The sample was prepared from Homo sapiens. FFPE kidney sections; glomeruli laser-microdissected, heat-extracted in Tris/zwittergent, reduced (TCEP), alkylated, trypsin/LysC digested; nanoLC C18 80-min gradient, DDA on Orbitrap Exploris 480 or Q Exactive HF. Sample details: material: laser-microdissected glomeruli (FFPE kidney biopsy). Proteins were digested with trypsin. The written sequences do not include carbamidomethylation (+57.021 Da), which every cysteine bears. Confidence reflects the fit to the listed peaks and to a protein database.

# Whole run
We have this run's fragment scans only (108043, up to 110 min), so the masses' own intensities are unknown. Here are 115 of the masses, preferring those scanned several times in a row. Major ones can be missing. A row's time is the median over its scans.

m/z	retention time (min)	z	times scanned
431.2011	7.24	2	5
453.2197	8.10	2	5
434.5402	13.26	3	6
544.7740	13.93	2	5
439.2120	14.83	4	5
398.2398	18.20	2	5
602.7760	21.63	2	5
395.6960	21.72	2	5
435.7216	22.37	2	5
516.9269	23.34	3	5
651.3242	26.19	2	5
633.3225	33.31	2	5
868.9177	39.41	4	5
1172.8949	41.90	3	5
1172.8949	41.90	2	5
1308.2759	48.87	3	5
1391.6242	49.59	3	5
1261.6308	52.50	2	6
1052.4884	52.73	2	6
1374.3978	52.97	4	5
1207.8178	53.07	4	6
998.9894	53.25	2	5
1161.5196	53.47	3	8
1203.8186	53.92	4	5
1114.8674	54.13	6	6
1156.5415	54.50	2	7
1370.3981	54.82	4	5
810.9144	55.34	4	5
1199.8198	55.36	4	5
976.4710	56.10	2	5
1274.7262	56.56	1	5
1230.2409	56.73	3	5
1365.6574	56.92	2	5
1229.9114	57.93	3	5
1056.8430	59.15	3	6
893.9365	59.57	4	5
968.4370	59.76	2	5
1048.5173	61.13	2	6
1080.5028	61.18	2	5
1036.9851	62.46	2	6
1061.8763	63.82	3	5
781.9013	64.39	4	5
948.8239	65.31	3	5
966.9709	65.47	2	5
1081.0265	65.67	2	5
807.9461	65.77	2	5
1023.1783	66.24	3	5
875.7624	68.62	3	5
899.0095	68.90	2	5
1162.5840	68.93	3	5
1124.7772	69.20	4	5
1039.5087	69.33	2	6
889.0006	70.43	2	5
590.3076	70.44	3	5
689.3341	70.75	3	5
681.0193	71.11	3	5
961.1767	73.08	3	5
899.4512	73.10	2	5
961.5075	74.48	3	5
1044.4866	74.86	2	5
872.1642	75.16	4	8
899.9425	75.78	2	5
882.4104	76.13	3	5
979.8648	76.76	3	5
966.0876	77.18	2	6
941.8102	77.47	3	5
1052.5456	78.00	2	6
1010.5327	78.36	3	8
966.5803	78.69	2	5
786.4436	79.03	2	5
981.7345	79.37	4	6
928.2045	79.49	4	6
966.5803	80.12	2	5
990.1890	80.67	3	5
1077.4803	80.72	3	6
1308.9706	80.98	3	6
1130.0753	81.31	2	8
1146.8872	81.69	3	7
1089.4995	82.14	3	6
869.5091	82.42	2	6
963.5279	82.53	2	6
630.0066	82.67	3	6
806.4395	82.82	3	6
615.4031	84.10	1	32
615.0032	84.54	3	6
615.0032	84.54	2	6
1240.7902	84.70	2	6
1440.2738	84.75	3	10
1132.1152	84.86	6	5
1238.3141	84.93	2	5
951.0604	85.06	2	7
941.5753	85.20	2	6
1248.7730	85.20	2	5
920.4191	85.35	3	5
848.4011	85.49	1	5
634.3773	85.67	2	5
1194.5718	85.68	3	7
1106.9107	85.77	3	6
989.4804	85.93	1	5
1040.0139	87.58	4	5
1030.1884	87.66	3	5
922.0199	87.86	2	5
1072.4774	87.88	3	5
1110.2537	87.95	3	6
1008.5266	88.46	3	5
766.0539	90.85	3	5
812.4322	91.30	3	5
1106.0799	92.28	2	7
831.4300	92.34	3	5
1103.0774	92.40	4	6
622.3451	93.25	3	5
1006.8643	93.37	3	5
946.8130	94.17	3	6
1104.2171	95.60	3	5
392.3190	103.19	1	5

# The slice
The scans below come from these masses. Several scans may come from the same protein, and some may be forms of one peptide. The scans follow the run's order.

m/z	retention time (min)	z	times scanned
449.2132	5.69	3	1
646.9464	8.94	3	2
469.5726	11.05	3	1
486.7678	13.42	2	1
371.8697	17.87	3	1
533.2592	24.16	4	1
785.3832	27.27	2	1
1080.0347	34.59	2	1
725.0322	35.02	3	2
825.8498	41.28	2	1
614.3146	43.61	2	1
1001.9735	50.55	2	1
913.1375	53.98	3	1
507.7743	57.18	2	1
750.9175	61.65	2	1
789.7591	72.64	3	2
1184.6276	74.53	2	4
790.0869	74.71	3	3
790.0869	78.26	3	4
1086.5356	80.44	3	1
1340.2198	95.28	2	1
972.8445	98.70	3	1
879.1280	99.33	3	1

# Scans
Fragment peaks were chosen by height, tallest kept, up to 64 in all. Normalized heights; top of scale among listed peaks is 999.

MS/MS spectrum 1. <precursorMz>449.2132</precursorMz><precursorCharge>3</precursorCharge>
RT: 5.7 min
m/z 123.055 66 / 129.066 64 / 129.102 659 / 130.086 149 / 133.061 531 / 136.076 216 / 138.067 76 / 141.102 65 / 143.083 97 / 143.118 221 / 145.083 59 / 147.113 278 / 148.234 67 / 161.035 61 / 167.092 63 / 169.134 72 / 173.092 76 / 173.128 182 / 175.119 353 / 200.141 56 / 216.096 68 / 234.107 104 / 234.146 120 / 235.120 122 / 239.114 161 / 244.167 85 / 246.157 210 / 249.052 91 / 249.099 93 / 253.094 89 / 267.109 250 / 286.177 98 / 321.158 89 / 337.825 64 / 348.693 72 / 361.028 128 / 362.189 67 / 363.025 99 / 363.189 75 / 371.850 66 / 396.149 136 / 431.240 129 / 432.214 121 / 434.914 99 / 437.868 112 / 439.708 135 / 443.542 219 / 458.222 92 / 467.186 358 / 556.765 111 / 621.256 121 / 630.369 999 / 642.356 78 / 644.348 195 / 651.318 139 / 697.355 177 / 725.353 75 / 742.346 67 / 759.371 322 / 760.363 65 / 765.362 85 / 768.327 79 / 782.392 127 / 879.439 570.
Best candidate: HEEAPGHRPTTN
Estimated confidence: 0.99
Explained peaks:
mz,ion
879.439,y8
133.061,y1
467.186,b4
267.109,b2
443.542,precursor-NH3+++
239.114,a2
396.149,b3
782.392,y7
432.214,y4
621.256,b6
556.765,b10++
234.107,y2
249.099,b2-H2O
765.362,y7-NH3
363.189,y6++
216.096,y2-H2O

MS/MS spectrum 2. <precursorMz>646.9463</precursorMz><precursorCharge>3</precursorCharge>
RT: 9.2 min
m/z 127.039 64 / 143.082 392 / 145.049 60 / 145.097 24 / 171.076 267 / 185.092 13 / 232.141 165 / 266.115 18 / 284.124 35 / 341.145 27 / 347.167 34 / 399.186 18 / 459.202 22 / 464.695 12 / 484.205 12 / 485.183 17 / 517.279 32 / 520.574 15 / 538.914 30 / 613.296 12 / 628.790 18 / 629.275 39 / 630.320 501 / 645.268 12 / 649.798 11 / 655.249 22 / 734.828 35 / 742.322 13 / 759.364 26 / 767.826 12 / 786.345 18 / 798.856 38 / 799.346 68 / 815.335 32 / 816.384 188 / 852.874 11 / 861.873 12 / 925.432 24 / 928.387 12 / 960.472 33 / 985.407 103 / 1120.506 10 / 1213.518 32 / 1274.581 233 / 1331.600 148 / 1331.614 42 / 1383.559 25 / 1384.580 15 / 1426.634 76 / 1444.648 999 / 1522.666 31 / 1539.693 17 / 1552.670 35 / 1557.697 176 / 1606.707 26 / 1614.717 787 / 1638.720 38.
Best candidate: unassigned

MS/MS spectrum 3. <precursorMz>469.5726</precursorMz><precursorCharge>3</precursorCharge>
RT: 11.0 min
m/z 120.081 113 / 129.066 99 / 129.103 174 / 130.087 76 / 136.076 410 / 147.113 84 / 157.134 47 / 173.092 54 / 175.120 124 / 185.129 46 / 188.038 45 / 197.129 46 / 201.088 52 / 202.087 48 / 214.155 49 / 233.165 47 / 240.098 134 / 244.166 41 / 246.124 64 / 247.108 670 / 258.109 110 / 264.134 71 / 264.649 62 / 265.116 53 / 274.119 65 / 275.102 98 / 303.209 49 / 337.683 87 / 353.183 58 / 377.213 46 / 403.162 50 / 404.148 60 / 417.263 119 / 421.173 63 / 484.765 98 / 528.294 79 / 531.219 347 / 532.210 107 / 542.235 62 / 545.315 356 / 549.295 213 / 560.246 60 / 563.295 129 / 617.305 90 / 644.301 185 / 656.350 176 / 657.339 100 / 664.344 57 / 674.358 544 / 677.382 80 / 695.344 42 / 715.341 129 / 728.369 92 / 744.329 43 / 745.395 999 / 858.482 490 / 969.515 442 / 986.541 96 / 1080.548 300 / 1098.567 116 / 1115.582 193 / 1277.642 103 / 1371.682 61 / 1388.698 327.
Best candidate: QYEQLAEQNRK
Estimated confidence: 0.99
Explained peaks:
mz,ion
745.395,y6
674.358,y5
858.482,y7
969.515,y8-NH3
136.076,immonium Y
545.315,y4
531.219,b4-H2O
1115.582,y9
644.301,b5-H2O
656.350,y5-H2O
129.103,y1-H2O
240.098,internal-EQ-H2O
715.341,b6-H2O
258.109,internal-EQ
532.210,b4-NH3
275.102,b2-NH3
484.765,y8-H2O++
986.541,y8
728.369,y6-NH3
337.683,y5++
147.113,y1
528.294,y4-NH3
130.087,y1-NH3
264.134,a2
274.119,b2-H2O
421.173,b3
264.649,y4-NH3++
404.148,b3-NH3
173.092,internal-AE-CO
201.088,internal-AE
403.162,b3-H2O
157.134,internal-LA-CO
185.129,internal-LA

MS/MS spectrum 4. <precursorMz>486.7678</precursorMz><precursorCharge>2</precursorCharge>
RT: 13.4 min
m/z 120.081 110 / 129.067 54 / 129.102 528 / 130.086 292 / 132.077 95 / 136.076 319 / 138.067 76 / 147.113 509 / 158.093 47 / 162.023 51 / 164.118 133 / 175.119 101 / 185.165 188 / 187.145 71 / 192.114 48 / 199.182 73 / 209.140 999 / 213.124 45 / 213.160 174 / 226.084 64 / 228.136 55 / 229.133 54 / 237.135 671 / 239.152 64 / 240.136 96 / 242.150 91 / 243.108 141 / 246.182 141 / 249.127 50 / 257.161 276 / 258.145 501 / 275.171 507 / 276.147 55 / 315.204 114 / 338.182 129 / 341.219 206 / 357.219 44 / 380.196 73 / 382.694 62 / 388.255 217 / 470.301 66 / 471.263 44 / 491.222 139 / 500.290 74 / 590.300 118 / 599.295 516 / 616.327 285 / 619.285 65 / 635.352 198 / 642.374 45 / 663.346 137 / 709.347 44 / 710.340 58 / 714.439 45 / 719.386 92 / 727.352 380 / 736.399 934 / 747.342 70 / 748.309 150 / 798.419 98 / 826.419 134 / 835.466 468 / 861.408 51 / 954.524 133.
Best candidate: HVTFNQVK
Estimated confidence: 0.99
Explained peaks:
mz,ion
209.140,a2
736.399,y6
237.135,b2
129.102,y1-H2O
599.295,b5
147.113,y1
835.466,y7
727.352,b6
130.086,y1-NH3
635.352,y5
246.182,y2
243.108,internal-NQ
491.222,internal-TFNQ
826.419,b7
338.182,b3
120.081,immonium F
228.136,internal-QV
709.347,b6-H2O

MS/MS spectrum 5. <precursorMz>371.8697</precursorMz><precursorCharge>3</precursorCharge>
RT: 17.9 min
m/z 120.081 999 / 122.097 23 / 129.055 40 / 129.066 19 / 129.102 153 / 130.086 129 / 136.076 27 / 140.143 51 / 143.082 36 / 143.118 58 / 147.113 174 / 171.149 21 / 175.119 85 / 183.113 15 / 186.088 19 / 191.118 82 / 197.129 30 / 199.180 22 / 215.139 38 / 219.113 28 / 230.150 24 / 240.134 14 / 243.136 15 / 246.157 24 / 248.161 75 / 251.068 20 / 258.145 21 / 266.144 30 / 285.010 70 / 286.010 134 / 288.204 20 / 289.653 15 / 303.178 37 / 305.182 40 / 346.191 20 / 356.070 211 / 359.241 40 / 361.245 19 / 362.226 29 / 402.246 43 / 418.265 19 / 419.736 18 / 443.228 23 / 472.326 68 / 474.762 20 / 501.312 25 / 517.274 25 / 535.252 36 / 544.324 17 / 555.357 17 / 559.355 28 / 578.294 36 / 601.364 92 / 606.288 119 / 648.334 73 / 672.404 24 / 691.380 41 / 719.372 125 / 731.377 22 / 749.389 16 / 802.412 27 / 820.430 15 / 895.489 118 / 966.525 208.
Best candidate: FAGDK(+14.02)GYLTK
Estimated confidence: 0.85
Explained peaks:
mz,ion
120.081,immonium F
966.525,y9
147.113,y1
129.102,y1-H2O
130.086,y1-NH3
895.489,y8
191.118,a2
248.161,y2
215.139,internal-LT
197.129,internal-LT-H2O
362.226,y6++
219.113,b2
136.076,immonium Y
230.150,y2-H2O
258.145,internal-DK(+14.02)
474.762,y9-H2O++
361.245,y3
129.066,internal-AG
419.736,y7++

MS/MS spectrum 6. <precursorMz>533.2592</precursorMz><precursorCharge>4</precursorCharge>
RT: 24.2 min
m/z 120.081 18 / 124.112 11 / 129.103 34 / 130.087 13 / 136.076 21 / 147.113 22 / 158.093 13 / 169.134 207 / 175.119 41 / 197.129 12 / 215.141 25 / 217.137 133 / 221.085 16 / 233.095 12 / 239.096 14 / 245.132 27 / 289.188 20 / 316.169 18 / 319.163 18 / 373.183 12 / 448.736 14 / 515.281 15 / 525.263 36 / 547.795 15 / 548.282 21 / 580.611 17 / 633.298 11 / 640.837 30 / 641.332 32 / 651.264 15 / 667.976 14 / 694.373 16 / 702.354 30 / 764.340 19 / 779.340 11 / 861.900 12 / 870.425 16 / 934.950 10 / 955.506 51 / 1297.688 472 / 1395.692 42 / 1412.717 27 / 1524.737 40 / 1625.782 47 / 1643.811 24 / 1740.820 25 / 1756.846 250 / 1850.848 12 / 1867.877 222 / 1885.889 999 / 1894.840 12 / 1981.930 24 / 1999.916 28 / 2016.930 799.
Best candidate: LMENTEDWRPRPGTGQSR
Estimated confidence: 0.99
Explained peaks:
mz,ion
1885.889,y16
2016.930,y17
1297.688,y11
1756.846,y15
1867.877,y16-H2O
217.137,a2
955.506,y9
1625.782,y14-NH3
1395.692,y12-NH3
175.119,y1
1524.737,y13-NH3
640.837,y11-NH3++
702.354,y7
1999.916,y17-NH3
245.132,b2
1412.717,y12
1740.820,b15
548.282,y5
547.795,y10-NH3++
158.093,y1-NH3
373.183,y3-NH3
1850.848,b16-H2O
861.900,b15-H2O++

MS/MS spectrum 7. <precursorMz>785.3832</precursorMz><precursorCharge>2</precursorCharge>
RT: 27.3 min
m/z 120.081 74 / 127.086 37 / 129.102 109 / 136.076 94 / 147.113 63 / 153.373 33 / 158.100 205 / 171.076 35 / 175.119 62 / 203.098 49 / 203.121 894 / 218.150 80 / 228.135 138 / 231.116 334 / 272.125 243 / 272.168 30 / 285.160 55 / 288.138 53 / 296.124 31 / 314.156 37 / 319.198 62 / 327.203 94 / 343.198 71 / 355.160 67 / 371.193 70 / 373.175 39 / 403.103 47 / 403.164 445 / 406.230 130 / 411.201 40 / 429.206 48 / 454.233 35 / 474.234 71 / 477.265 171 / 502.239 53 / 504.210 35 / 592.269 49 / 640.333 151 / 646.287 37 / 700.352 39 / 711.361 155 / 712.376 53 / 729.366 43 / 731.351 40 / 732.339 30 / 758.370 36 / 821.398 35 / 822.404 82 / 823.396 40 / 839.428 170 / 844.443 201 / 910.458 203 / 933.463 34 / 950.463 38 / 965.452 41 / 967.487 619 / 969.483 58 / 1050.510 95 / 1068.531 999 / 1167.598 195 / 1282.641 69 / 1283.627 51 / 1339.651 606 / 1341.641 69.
Best candidate: MVGDVTGAQAYASTAK
Estimated confidence: 0.99
Explained peaks:
mz,ion
1068.531,y11
203.121,a2
967.487,y10
1339.651,y14
403.164,b4
231.116,b2
272.125,internal-VGD
910.458,y9
1167.598,y12
477.265,y5
839.428,y8
711.361,y7
640.333,y6
406.230,y4
129.102,y1-H2O
1050.510,y11-H2O
136.076,immonium Y
822.404,y8-NH3
218.150,y2
371.193,internal-VGDV
1282.641,y13
147.113,y1
319.198,y3
288.138,b3
502.239,b5
373.175,internal-GDVT
950.463,y10-NH3

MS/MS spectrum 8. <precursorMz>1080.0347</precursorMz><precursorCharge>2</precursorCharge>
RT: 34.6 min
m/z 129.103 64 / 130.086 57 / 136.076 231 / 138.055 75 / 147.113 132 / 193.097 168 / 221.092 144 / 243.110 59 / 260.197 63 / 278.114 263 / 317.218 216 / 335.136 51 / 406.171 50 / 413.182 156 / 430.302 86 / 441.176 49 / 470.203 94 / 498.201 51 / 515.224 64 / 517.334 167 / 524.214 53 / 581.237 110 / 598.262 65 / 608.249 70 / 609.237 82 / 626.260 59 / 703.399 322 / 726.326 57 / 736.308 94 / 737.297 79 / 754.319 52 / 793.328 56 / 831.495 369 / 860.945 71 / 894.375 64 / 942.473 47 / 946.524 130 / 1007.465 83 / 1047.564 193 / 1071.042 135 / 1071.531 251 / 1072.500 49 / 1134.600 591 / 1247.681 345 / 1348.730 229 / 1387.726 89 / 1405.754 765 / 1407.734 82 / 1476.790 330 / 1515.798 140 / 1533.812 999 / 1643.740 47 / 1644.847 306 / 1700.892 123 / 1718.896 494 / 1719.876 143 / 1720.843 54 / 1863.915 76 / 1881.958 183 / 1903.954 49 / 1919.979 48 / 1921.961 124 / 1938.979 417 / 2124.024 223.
Best candidate: GYGYGQGAGTLSTDKGESLGIK
Estimated confidence: 0.99
Explained peaks:
mz,ion
1533.812,y16
1405.754,y14
1134.600,y11
1718.896,y18
1938.979,y20
831.495,y8
1247.681,y12
1476.790,y15
703.399,y7
1644.847,y17-NH3
278.114,b3
1071.531,precursor-NH3++
136.076,immonium Y
1348.730,y13
317.218,y3
1047.564,y10
1881.958,y19
193.097,a2
517.334,y5
413.182,a4
221.092,b2
1515.798,y16-H2O
147.113,y1
946.524,y9
1921.961,y20-NH3
1700.892,y18-H2O
470.203,a5
736.308,b8-H2O
430.302,y4
1007.465,b11-H2O
608.249,b6-H2O
598.262,a6
894.375,b10-H2O
129.103,y1-H2O
260.197,y2
626.260,b6
243.110,internal-GQG
130.086,y1-NH3
726.326,a8
793.328,b9-H2O
754.319,b8
498.201,b5
406.171,internal-GYGQ
441.176,b4

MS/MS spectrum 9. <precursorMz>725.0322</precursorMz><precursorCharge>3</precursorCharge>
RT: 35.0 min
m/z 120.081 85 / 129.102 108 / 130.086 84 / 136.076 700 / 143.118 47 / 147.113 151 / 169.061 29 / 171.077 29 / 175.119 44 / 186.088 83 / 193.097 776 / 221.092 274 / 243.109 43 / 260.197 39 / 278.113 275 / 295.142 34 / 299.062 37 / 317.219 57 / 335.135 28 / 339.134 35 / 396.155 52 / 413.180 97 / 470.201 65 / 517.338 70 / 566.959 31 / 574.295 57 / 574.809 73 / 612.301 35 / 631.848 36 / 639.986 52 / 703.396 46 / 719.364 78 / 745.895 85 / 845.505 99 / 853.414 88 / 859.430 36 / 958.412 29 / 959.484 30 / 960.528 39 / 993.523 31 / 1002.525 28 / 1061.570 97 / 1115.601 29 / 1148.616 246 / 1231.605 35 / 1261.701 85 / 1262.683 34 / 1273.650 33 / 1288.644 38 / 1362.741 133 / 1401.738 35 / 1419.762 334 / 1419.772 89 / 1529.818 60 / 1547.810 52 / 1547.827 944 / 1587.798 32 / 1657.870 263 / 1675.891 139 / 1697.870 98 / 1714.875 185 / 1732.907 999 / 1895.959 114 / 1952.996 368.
Compared with scan 8, the neutral mass is about 14.02 Da heavier. Recurring here: that scan's b2, b3, y1, y2, y3, y5 and y7. Shifted by that mass: that scan's y8 to 845.505, y9 to 960.528, y10 to 1061.570, y11 to 1148.616, y12 to 1261.701.
Best candidate: GYGYGQGAGTLSTDK(+14.02)GESLGIK
Estimated confidence: 0.90
Explained peaks:
mz,ion
1732.907,y18
1547.827,y16
193.097,a2
136.076,immonium Y
1952.996,y20
278.113,b3
221.092,b2
1657.870,y17-H2O
1148.616,y11
1714.875,y18-H2O
147.113,y1
1675.891,y17
1362.741,y13
1895.959,y19
129.102,y1-H2O
845.505,y8
1061.570,y10
1419.772,y14
1261.701,y12
745.895,y15++
130.086,y1-NH3
186.088,internal-GQ
719.364,precursor-NH3+++
574.809,y11++
517.338,y5
1529.818,y16-H2O
317.219,y3
703.396,y7
243.109,internal-GQG
960.528,y9
260.197,y2
1401.738,y14-H2O

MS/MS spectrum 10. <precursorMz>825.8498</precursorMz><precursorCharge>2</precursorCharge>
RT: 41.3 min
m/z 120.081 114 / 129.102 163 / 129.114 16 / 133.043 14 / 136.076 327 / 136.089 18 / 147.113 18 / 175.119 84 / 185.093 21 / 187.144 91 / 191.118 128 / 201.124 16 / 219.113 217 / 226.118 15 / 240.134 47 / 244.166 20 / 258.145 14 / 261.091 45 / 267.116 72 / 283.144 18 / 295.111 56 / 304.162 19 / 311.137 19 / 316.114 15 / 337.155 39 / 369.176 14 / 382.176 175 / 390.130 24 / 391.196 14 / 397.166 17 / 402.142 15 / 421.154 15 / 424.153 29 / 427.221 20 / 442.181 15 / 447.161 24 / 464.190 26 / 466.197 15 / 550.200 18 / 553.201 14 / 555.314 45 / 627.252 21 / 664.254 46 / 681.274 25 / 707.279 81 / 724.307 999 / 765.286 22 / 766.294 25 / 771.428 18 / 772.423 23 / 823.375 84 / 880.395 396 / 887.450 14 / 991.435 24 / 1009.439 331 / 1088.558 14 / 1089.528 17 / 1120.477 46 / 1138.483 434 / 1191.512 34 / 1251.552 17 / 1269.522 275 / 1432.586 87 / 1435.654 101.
Best candidate: AFYMEEGVPYCER
Estimated confidence: 0.99
Explained peaks:
mz,ion
724.307,y5
1138.483,y9
880.395,y7
1009.439,y8
136.076,immonium Y
1269.522,y10
219.113,b2
382.176,b3
191.118,a2
120.081,immonium F
1432.586,y11
823.375,y6
175.119,y1
707.279,y5-NH3
267.116,internal-YM-CO
295.111,internal-YM
1120.477,y9-H2O
261.091,internal-ME
424.153,internal-YME
464.190,y3
447.161,y3-NH3
390.130,internal-MEE
991.435,y8-H2O
627.252,y4
311.137,internal-FY
304.162,y2
283.144,internal-FY-CO
129.114,immonium R
421.154,internal-PYC
442.181,internal-FYM
316.114,internal-EEG
133.043,immonium C(cam)

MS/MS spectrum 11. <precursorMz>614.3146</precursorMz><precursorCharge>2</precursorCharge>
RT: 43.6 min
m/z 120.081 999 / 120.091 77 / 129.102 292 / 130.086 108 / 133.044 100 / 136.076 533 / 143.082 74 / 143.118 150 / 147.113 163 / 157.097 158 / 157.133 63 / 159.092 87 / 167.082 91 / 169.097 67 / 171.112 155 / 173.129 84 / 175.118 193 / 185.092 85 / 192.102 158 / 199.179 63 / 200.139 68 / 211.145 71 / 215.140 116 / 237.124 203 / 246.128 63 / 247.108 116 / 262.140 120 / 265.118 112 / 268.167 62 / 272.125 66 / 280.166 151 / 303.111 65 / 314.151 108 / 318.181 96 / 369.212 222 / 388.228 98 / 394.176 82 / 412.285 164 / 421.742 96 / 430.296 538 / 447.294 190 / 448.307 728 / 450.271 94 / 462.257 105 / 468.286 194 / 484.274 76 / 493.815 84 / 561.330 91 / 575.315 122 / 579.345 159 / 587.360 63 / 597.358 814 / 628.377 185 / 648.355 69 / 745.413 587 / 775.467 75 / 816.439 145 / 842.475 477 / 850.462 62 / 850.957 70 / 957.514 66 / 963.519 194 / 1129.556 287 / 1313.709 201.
Best candidate: YTFAPSVSLN(+0.98)K
Estimated confidence: 0.99
Explained peaks:
mz,ion
120.081,immonium F
745.413,y7
136.076,immonium Y
129.102,y1-H2O
237.124,a2
963.519,y9
147.113,y1
816.439,y8
262.140,y2
247.108,b2-H2O
265.118,b2
130.086,y1-NH3
462.257,y4
561.330,y5
394.176,b3-H2O
484.274,internal-PSVSL
648.355,y6

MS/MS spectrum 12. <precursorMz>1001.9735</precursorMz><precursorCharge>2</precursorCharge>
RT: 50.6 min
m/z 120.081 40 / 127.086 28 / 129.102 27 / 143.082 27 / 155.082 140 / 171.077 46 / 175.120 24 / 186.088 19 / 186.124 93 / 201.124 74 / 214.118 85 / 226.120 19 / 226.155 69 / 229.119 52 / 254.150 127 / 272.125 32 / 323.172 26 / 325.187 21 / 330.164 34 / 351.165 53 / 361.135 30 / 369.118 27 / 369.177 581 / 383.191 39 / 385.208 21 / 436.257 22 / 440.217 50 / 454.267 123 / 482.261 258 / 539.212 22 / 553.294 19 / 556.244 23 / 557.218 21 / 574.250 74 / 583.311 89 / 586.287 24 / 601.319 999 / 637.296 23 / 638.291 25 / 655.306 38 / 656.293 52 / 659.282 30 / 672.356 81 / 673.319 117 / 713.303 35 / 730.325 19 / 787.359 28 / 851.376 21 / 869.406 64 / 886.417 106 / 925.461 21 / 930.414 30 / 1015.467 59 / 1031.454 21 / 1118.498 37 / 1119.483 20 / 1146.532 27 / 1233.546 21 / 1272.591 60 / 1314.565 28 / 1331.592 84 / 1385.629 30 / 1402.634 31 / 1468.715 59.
Best candidate: NVSTGDVNVEMNAAPGVDLT
Estimated confidence: 0.90
Explained peaks:
mz,ion
601.319,y6
369.177,internal-PGVD
482.261,internal-PGVDL
155.082,internal-PG
254.150,internal-PGV
673.319,b7
886.417,b9
186.124,a2
583.311,y6-H2O
214.118,b2
1331.592,b13
672.356,y7
201.124,internal-VE-CO
574.250,b6
869.406,b9-NH3
1015.467,b10
229.119,internal-VE
656.293,b7-NH3
655.306,b7-H2O
330.164,y3-H2O
272.125,internal-GDV
1402.634,b14
361.135,internal-STGD
127.086,internal-PG-CO
787.359,b8
1314.565,b13-NH3
143.082,internal-AA
1146.532,b11
556.244,b6-H2O
385.208,internal-GVDL
557.218,b6-NH3
325.187,internal-APGV
186.088,internal-NA
226.120,internal-APG

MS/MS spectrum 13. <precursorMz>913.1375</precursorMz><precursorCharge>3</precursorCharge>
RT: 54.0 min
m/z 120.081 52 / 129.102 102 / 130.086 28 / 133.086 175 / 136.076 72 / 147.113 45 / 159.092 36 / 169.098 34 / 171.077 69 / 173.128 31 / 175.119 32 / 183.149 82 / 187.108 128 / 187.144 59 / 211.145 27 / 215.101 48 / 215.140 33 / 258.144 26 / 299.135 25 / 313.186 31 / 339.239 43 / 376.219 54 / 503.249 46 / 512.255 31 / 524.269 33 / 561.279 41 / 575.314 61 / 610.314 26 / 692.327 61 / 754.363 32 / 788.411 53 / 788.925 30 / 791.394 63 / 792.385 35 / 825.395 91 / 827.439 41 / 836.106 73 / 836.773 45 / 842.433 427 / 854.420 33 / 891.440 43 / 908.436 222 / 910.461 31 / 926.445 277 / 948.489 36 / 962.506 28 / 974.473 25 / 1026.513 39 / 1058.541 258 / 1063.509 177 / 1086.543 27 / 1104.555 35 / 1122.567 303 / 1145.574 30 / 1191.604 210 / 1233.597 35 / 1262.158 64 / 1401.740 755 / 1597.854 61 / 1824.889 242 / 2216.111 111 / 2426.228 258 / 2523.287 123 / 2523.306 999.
Best candidate: DVPPLSETEATPVPIKDMEIAQTQK
Estimated confidence: 0.90
Explained peaks:
mz,ion
2523.306,y23
1401.740,y12
2426.228,y22
1191.604,y10
1063.509,y9
187.108,a2
2216.111,y20
129.102,y1-H2O
183.149,internal-PL-CO
1262.158,y23++
575.314,y5
1597.854,y14
376.219,y3
215.101,b2
147.113,y1
339.239,internal-PIK
948.489,y8
524.269,internal-PPLSE
313.186,internal-IAQ
130.086,y1-NH3
211.145,internal-PL
258.144,y2-NH3

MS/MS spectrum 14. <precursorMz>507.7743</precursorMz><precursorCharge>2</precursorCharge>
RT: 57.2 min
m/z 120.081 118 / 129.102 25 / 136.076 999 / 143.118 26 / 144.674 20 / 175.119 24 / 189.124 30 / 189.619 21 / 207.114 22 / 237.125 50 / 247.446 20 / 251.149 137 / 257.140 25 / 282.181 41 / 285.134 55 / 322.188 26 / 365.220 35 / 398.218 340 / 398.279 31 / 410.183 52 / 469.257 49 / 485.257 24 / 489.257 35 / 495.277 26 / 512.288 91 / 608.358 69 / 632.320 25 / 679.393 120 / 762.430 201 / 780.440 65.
Best candidate: unidentified

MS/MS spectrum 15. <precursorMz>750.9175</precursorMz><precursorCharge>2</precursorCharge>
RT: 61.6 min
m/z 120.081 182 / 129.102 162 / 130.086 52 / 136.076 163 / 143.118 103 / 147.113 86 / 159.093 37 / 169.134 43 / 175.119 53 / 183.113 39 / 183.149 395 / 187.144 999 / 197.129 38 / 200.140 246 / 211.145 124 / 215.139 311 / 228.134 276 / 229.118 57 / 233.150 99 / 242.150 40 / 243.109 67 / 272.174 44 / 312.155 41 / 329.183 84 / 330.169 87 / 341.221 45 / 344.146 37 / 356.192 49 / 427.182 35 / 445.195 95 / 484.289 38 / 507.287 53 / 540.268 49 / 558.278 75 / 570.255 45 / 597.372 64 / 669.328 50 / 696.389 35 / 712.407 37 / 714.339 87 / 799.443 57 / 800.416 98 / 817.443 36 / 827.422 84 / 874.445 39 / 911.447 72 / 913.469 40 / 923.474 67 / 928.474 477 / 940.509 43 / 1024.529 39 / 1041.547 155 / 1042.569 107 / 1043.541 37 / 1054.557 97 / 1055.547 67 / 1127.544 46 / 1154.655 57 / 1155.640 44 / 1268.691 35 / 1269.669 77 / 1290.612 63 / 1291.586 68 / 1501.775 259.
Best candidate: TIDDLKNQILNLT
Estimated confidence: 0.99
Explained peaks:
mz,ion
187.144,a2
928.474,b8
215.139,b2
228.134,internal-LN
200.140,internal-LN-CO
1041.547,b9
233.150,y2
800.416,b7
445.195,b4
330.169,b3
329.183,y3-H2O
1269.669,y11-NH3
558.278,b5
911.447,b8-NH3
243.109,internal-NQ
229.118,internal-ID
1154.655,b10
540.268,b5-H2O
356.192,internal-NQI
341.221,internal-ILN
312.155,b3-H2O
242.150,internal-QI
1024.529,b9-NH3
484.289,internal-LKNQ
197.129,b2-H2O
344.146,internal-IDD
1268.691,b11
427.182,b4-H2O

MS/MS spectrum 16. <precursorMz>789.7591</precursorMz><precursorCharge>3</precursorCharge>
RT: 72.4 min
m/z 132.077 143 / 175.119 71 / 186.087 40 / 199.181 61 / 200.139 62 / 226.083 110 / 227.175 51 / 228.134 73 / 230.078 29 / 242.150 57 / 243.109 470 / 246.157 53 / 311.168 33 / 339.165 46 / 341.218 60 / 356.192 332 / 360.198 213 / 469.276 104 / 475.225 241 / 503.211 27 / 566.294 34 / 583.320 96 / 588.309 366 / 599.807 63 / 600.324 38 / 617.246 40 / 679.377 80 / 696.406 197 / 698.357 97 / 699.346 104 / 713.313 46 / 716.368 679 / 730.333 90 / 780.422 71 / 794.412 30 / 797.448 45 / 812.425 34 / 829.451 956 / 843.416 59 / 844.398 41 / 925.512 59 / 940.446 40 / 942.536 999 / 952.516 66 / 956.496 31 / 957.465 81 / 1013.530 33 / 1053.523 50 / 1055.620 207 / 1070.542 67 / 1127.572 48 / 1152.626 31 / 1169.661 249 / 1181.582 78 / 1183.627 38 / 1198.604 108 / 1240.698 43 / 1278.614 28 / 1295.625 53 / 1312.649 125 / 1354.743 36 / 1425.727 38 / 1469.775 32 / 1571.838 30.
Best candidate: NQILNLTTDNANILLQIDNAR
Estimated confidence: 0.99
Explained peaks:
mz,ion
942.536,y8
829.451,y7
716.368,y6
243.109,b2
588.309,y5
356.192,b3
1169.661,y10
475.225,y4
360.198,y3
1055.620,y9
696.406,b6
1312.649,b12
226.083,b2-NH3
1198.604,b11
699.346,y6-NH3
469.276,b4
698.357,y6-H2O
583.320,b5
679.377,b6-NH3
1181.582,b11-NH3
228.134,internal-LN
175.119,y1
780.422,b7-NH3
200.139,internal-LN-CO
199.181,internal-IL-CO
341.218,internal-ILN
925.512,y8-NH3
242.150,internal-QI
1295.625,b12-NH3
246.157,y2
227.175,internal-IL
1127.572,b10
339.165,b3-NH3
797.448,b7
1240.698,y11
186.087,internal-NA
1425.727,b13
1354.743,y12
812.425,y7-NH3
566.294,b5-NH3
1013.530,b9
1469.775,y13
1152.626,y10-NH3
230.078,internal-DN

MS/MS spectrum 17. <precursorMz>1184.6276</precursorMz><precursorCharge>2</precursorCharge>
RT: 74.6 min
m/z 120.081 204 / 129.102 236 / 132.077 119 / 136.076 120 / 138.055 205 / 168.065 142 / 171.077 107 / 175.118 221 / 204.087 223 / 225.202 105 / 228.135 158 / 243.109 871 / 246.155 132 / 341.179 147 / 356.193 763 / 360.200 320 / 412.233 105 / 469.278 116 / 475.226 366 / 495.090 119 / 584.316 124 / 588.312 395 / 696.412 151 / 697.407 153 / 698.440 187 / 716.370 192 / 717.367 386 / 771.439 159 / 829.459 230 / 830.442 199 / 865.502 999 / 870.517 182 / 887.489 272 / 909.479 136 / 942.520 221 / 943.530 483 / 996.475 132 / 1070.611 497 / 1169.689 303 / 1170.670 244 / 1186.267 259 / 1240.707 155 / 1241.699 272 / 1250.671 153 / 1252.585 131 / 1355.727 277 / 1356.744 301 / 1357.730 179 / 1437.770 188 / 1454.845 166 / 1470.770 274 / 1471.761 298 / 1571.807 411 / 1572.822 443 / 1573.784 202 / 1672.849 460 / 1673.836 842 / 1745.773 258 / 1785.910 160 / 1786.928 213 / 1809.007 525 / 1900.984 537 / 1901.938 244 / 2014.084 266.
Best candidate: NQILNLTTDN(+0.98)ANILLQIDNAR
Estimated confidence: 0.30
Competing matches: NQILNLTTDNANILLQ(+0.98)IDNAR [0.15]; NQILNLTTDNAN(+0.98)ILLQIDNAR [0.05]
Explained peaks (best match):
mz,ion
243.109,b2
356.193,b3
1672.849,y15
1572.822,y14 isotope
1571.807,y14
588.312,y5
475.226,y4
360.200,y3
1471.761,y13 isotope
1355.727,y12
1470.770,y13
829.459,y7
175.118,y1
716.370,y6
1240.707,y11
696.412,b6
246.155,y2
469.278,b4

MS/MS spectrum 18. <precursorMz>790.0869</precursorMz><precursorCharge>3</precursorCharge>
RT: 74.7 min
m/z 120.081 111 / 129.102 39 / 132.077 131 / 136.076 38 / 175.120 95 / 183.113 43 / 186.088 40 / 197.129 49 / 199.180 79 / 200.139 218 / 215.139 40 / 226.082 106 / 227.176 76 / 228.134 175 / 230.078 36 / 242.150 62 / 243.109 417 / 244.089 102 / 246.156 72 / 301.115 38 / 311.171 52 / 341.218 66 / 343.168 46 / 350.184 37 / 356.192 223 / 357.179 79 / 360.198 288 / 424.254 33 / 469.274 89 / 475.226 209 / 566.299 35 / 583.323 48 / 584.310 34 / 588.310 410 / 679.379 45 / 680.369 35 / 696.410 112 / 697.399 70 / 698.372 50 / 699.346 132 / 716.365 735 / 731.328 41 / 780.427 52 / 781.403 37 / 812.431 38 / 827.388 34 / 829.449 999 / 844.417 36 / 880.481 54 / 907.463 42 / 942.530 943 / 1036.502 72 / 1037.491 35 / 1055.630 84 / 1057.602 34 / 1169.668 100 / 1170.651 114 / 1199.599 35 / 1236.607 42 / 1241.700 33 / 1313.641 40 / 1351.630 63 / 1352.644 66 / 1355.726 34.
Compared with scan 16, this peptide measures about 0.98 Da heavier. Recurring here: scan 16's y3, y4, y5, y6, y7, y8, y9 and y10. Moved by the same mass: scan 16's b11 to 1199.599, b12 to 1313.641, y12 to 1355.726.
Best candidate: NQILNLTTDN(+0.98)ANILLQIDNAR
Estimated confidence: 0.55
Competing matches: NQILNLTTDNAN(+0.98)ILLQIDNAR [0.35]
Explained peaks (best match):
mz,ion
829.449,y7
942.530,y8
716.365,y6
243.109,b2
588.310,y5
360.198,y3
356.192,b3
200.139,internal-LN-CO
475.226,y4
228.134,internal-LN
699.346,y6-NH3
696.410,b6
226.082,b2-NH3
1169.668,y10
175.120,y1
469.274,b4
1055.630,y9
357.179,internal-QID
199.180,internal-IL-CO
227.176,internal-IL
246.156,y2
341.218,internal-ILN
242.150,internal-QI
880.481,b8-H2O
780.427,b7-NH3
197.129,internal-LT-H2O
583.323,b5
343.168,y3-NH3
679.379,b6-NH3
186.088,internal-AN
1313.641,b12
215.139,internal-LT
301.115,internal-N(+0.98)AN
812.431,y7-NH3
230.078,internal-DN
1199.599,b11
566.299,b5-NH3
1355.726,y12

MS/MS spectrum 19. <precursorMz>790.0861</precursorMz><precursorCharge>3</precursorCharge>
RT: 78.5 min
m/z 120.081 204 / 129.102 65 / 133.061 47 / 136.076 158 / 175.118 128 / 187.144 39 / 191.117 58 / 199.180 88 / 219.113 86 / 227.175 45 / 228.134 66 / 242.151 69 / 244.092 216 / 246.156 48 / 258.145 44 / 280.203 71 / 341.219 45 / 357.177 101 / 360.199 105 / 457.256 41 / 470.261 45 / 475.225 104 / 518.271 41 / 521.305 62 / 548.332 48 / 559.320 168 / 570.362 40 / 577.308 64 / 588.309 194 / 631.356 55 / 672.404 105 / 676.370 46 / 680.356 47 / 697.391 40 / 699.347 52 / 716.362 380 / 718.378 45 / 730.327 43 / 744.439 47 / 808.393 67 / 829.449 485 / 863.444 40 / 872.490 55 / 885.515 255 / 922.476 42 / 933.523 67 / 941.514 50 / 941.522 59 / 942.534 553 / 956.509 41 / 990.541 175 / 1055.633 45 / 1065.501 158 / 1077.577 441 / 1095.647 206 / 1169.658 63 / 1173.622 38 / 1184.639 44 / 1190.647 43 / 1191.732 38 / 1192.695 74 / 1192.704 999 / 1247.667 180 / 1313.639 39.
Best candidate: NQ(+0.98)ILNLTTDNANILLQIDNAR
Estimated confidence: 0.50
Competing matches: N(+0.98)QILNLTTDNANILLQIDNAR [0.50]
Explained peaks (best match):
mz,ion
942.534,y8
829.449,y7
716.362,y6
244.092,b2
588.309,y5
175.118,y1
360.199,y3
475.225,y4
357.177,b3
1169.658,y10
699.347,y6-NH3
246.156,y2
680.356,b6-NH3
470.261,b4
341.219,internal-ILN
1055.633,y9
697.391,b6
1313.639,b12

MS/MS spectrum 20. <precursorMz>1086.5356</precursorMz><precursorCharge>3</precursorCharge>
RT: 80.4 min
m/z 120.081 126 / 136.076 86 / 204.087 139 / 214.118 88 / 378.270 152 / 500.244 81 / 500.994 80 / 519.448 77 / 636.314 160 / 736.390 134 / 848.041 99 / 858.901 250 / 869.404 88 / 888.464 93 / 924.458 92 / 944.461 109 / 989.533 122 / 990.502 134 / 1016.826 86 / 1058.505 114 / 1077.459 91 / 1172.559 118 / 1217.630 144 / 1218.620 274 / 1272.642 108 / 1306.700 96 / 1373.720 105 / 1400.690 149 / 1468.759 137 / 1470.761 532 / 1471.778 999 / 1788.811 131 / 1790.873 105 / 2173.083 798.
Best candidate: DLRN(+0.98)VSTGDVNVEMNAAPGVDLTQLLNNMR
Estimated confidence: 0.85
Explained peaks:
mz,ion
1470.761,y13
858.901,b16++
636.314,b12++
1400.690,b13
1217.630,y10
989.533,y8
1172.559,b11
1058.505,b10
1373.720,y12
888.464,y7
500.244,b4

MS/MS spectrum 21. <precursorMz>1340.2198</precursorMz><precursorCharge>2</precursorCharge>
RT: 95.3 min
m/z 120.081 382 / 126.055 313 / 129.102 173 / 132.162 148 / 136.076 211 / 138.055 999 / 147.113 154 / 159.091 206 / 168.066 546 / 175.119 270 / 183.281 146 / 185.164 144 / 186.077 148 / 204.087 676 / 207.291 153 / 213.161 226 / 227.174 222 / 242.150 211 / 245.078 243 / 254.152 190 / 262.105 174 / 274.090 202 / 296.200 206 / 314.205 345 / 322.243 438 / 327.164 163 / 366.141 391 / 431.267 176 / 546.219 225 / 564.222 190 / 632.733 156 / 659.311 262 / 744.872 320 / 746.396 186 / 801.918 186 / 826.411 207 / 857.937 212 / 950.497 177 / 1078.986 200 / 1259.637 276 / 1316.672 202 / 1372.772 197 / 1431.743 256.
Best candidate: no confident match

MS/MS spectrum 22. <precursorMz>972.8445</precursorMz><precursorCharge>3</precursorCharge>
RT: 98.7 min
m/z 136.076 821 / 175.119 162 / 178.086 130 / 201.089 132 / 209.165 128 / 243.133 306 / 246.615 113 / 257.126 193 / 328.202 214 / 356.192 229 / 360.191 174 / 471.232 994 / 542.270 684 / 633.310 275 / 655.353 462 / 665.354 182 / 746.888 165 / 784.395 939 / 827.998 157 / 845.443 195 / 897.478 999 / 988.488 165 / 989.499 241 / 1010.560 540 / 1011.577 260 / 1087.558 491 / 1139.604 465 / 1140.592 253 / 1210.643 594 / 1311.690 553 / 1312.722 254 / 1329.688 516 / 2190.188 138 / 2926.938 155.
Best candidate: VGAGAPVYMAAVLEYLTAEILELAGN(-17.03)AAR
Estimated confidence: 0.70
Explained peaks:
mz,ion
897.478,y9
471.232,y5
784.395,y8
136.076,immonium Y
542.270,y6
1210.643,y12
1311.690,y13
1010.560,y10
1329.688,b14
1087.558,b12
1139.604,y11
655.353,y7
243.133,internal-LE
633.310,internal-PVYMAA
356.192,b5
257.126,internal-GAGA
360.191,internal-PVY
988.488,b11
175.119,y1
201.089,internal-AE

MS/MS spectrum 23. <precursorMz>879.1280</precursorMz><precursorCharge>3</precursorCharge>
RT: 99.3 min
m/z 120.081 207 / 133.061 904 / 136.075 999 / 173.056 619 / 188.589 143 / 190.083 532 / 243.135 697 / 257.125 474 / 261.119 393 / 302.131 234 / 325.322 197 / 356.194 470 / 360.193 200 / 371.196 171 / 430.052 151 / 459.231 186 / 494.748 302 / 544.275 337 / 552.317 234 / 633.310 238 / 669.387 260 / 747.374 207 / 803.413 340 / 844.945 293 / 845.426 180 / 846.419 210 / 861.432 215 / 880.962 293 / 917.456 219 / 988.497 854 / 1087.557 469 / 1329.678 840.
Best candidate: VGAGAPVYMAAVLEYLTAEILELAGN
Estimated confidence: 0.90
Explained peaks:
mz,ion
136.075,immonium Y
133.061,y1
988.497,b11
1329.678,b14
243.135,internal-LE
173.056,y2-NH3
190.083,y2
257.125,internal-GAGA
356.194,b5
1087.557,b12
261.119,y3
633.310,internal-PVYMAA
552.317,b7
917.456,b10
846.419,b9
360.193,internal-PVY
371.196,internal-ELAG

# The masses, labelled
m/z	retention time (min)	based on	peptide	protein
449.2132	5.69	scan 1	HEEAPGHRPTTN	CSRP1
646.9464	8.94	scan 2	unknown	-
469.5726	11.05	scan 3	QYEQLAEQNRK	KRT10 (or a close relative), a contaminant
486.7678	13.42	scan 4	HVTFNQVK	WARS1
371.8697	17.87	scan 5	FAGDK(+14.02)GYLTK	S100A10
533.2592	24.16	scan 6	LMENTEDWRPRPGTGQSR	PDLIM7
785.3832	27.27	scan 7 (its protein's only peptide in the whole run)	MVGDVTGAQAYASTAK	IFITM2 (or a close relative) (rests on one peptide)
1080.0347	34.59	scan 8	GYGYGQGAGTLSTDKGESLGIK	CSRP1
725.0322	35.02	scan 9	GYGYGQGAGTLSTDK(+14.02)GESLGIK	CSRP1
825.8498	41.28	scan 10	AFYMEEGVPYCER	PDLIM7
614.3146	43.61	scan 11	YTFAPSVSLN(+0.98)K	PDLIM7
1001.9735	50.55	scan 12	NVSTGDVNVEMNAAPGVDLT	KRT10 (or a close relative), a contaminant
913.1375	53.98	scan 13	DVPPLSETEATPVPIKDMEIAQTQK	MAP4
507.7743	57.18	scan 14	unknown	-
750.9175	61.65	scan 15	TIDDLKNQILNLT	KRT10 (or a close relative), a contaminant
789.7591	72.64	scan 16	NQILNLTTDNANILLQIDNAR	KRT10 (or a close relative), a contaminant
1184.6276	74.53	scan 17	NQILNLTTDN(+0.98)ANILLQIDNAR (only a guess)	KRT10 (or a close relative), a contaminant, if the peptide is right
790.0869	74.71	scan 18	NQILNLTTDN(+0.98)ANILLQIDNAR (site uncertain)	KRT10 (or a close relative), a contaminant
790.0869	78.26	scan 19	NQ(+0.98)ILNLTTDNANILLQIDNAR (site uncertain)	KRT10 (or a close relative), a contaminant
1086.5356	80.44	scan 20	DLRN(+0.98)VSTGDVNVEMNAAPGVDLTQLLNNMR	KRT10 (or a close relative), a contaminant
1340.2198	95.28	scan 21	unknown	-
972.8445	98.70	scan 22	VGAGAPVYMAAVLEYLTAEILELAGN(-17.03)AAR (uncertain)	H2AC18 (or a close relative), if the peptide is right
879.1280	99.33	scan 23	VGAGAPVYMAAVLEYLTAEILELAGN	H2AC18 (or a close relative)

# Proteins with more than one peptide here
- Scans 1, 8 and 9: 2 peptides of Cysteine and glycine-rich protein 1 (CSRP1, P21291). These scans cover residues 70-103 of its 193 residues.
- Scans 3, 12, 15, 16, 18, 19 and 20: 5 peptides of Keratin, type I cytoskeletal 10 (KRT10, P13645), a common contaminant. These scans cover residues 202-228, 293-322 and 324-334 of its 584 residues. Scan 17 may belong here too.
- Scans 6, 10 and 11: 3 peptides of PDZ and LIM domain protein 7 (PDLIM7, Q9NR12). These scans cover residues 104-114, 148-165 and 378-390 of its 457 residues.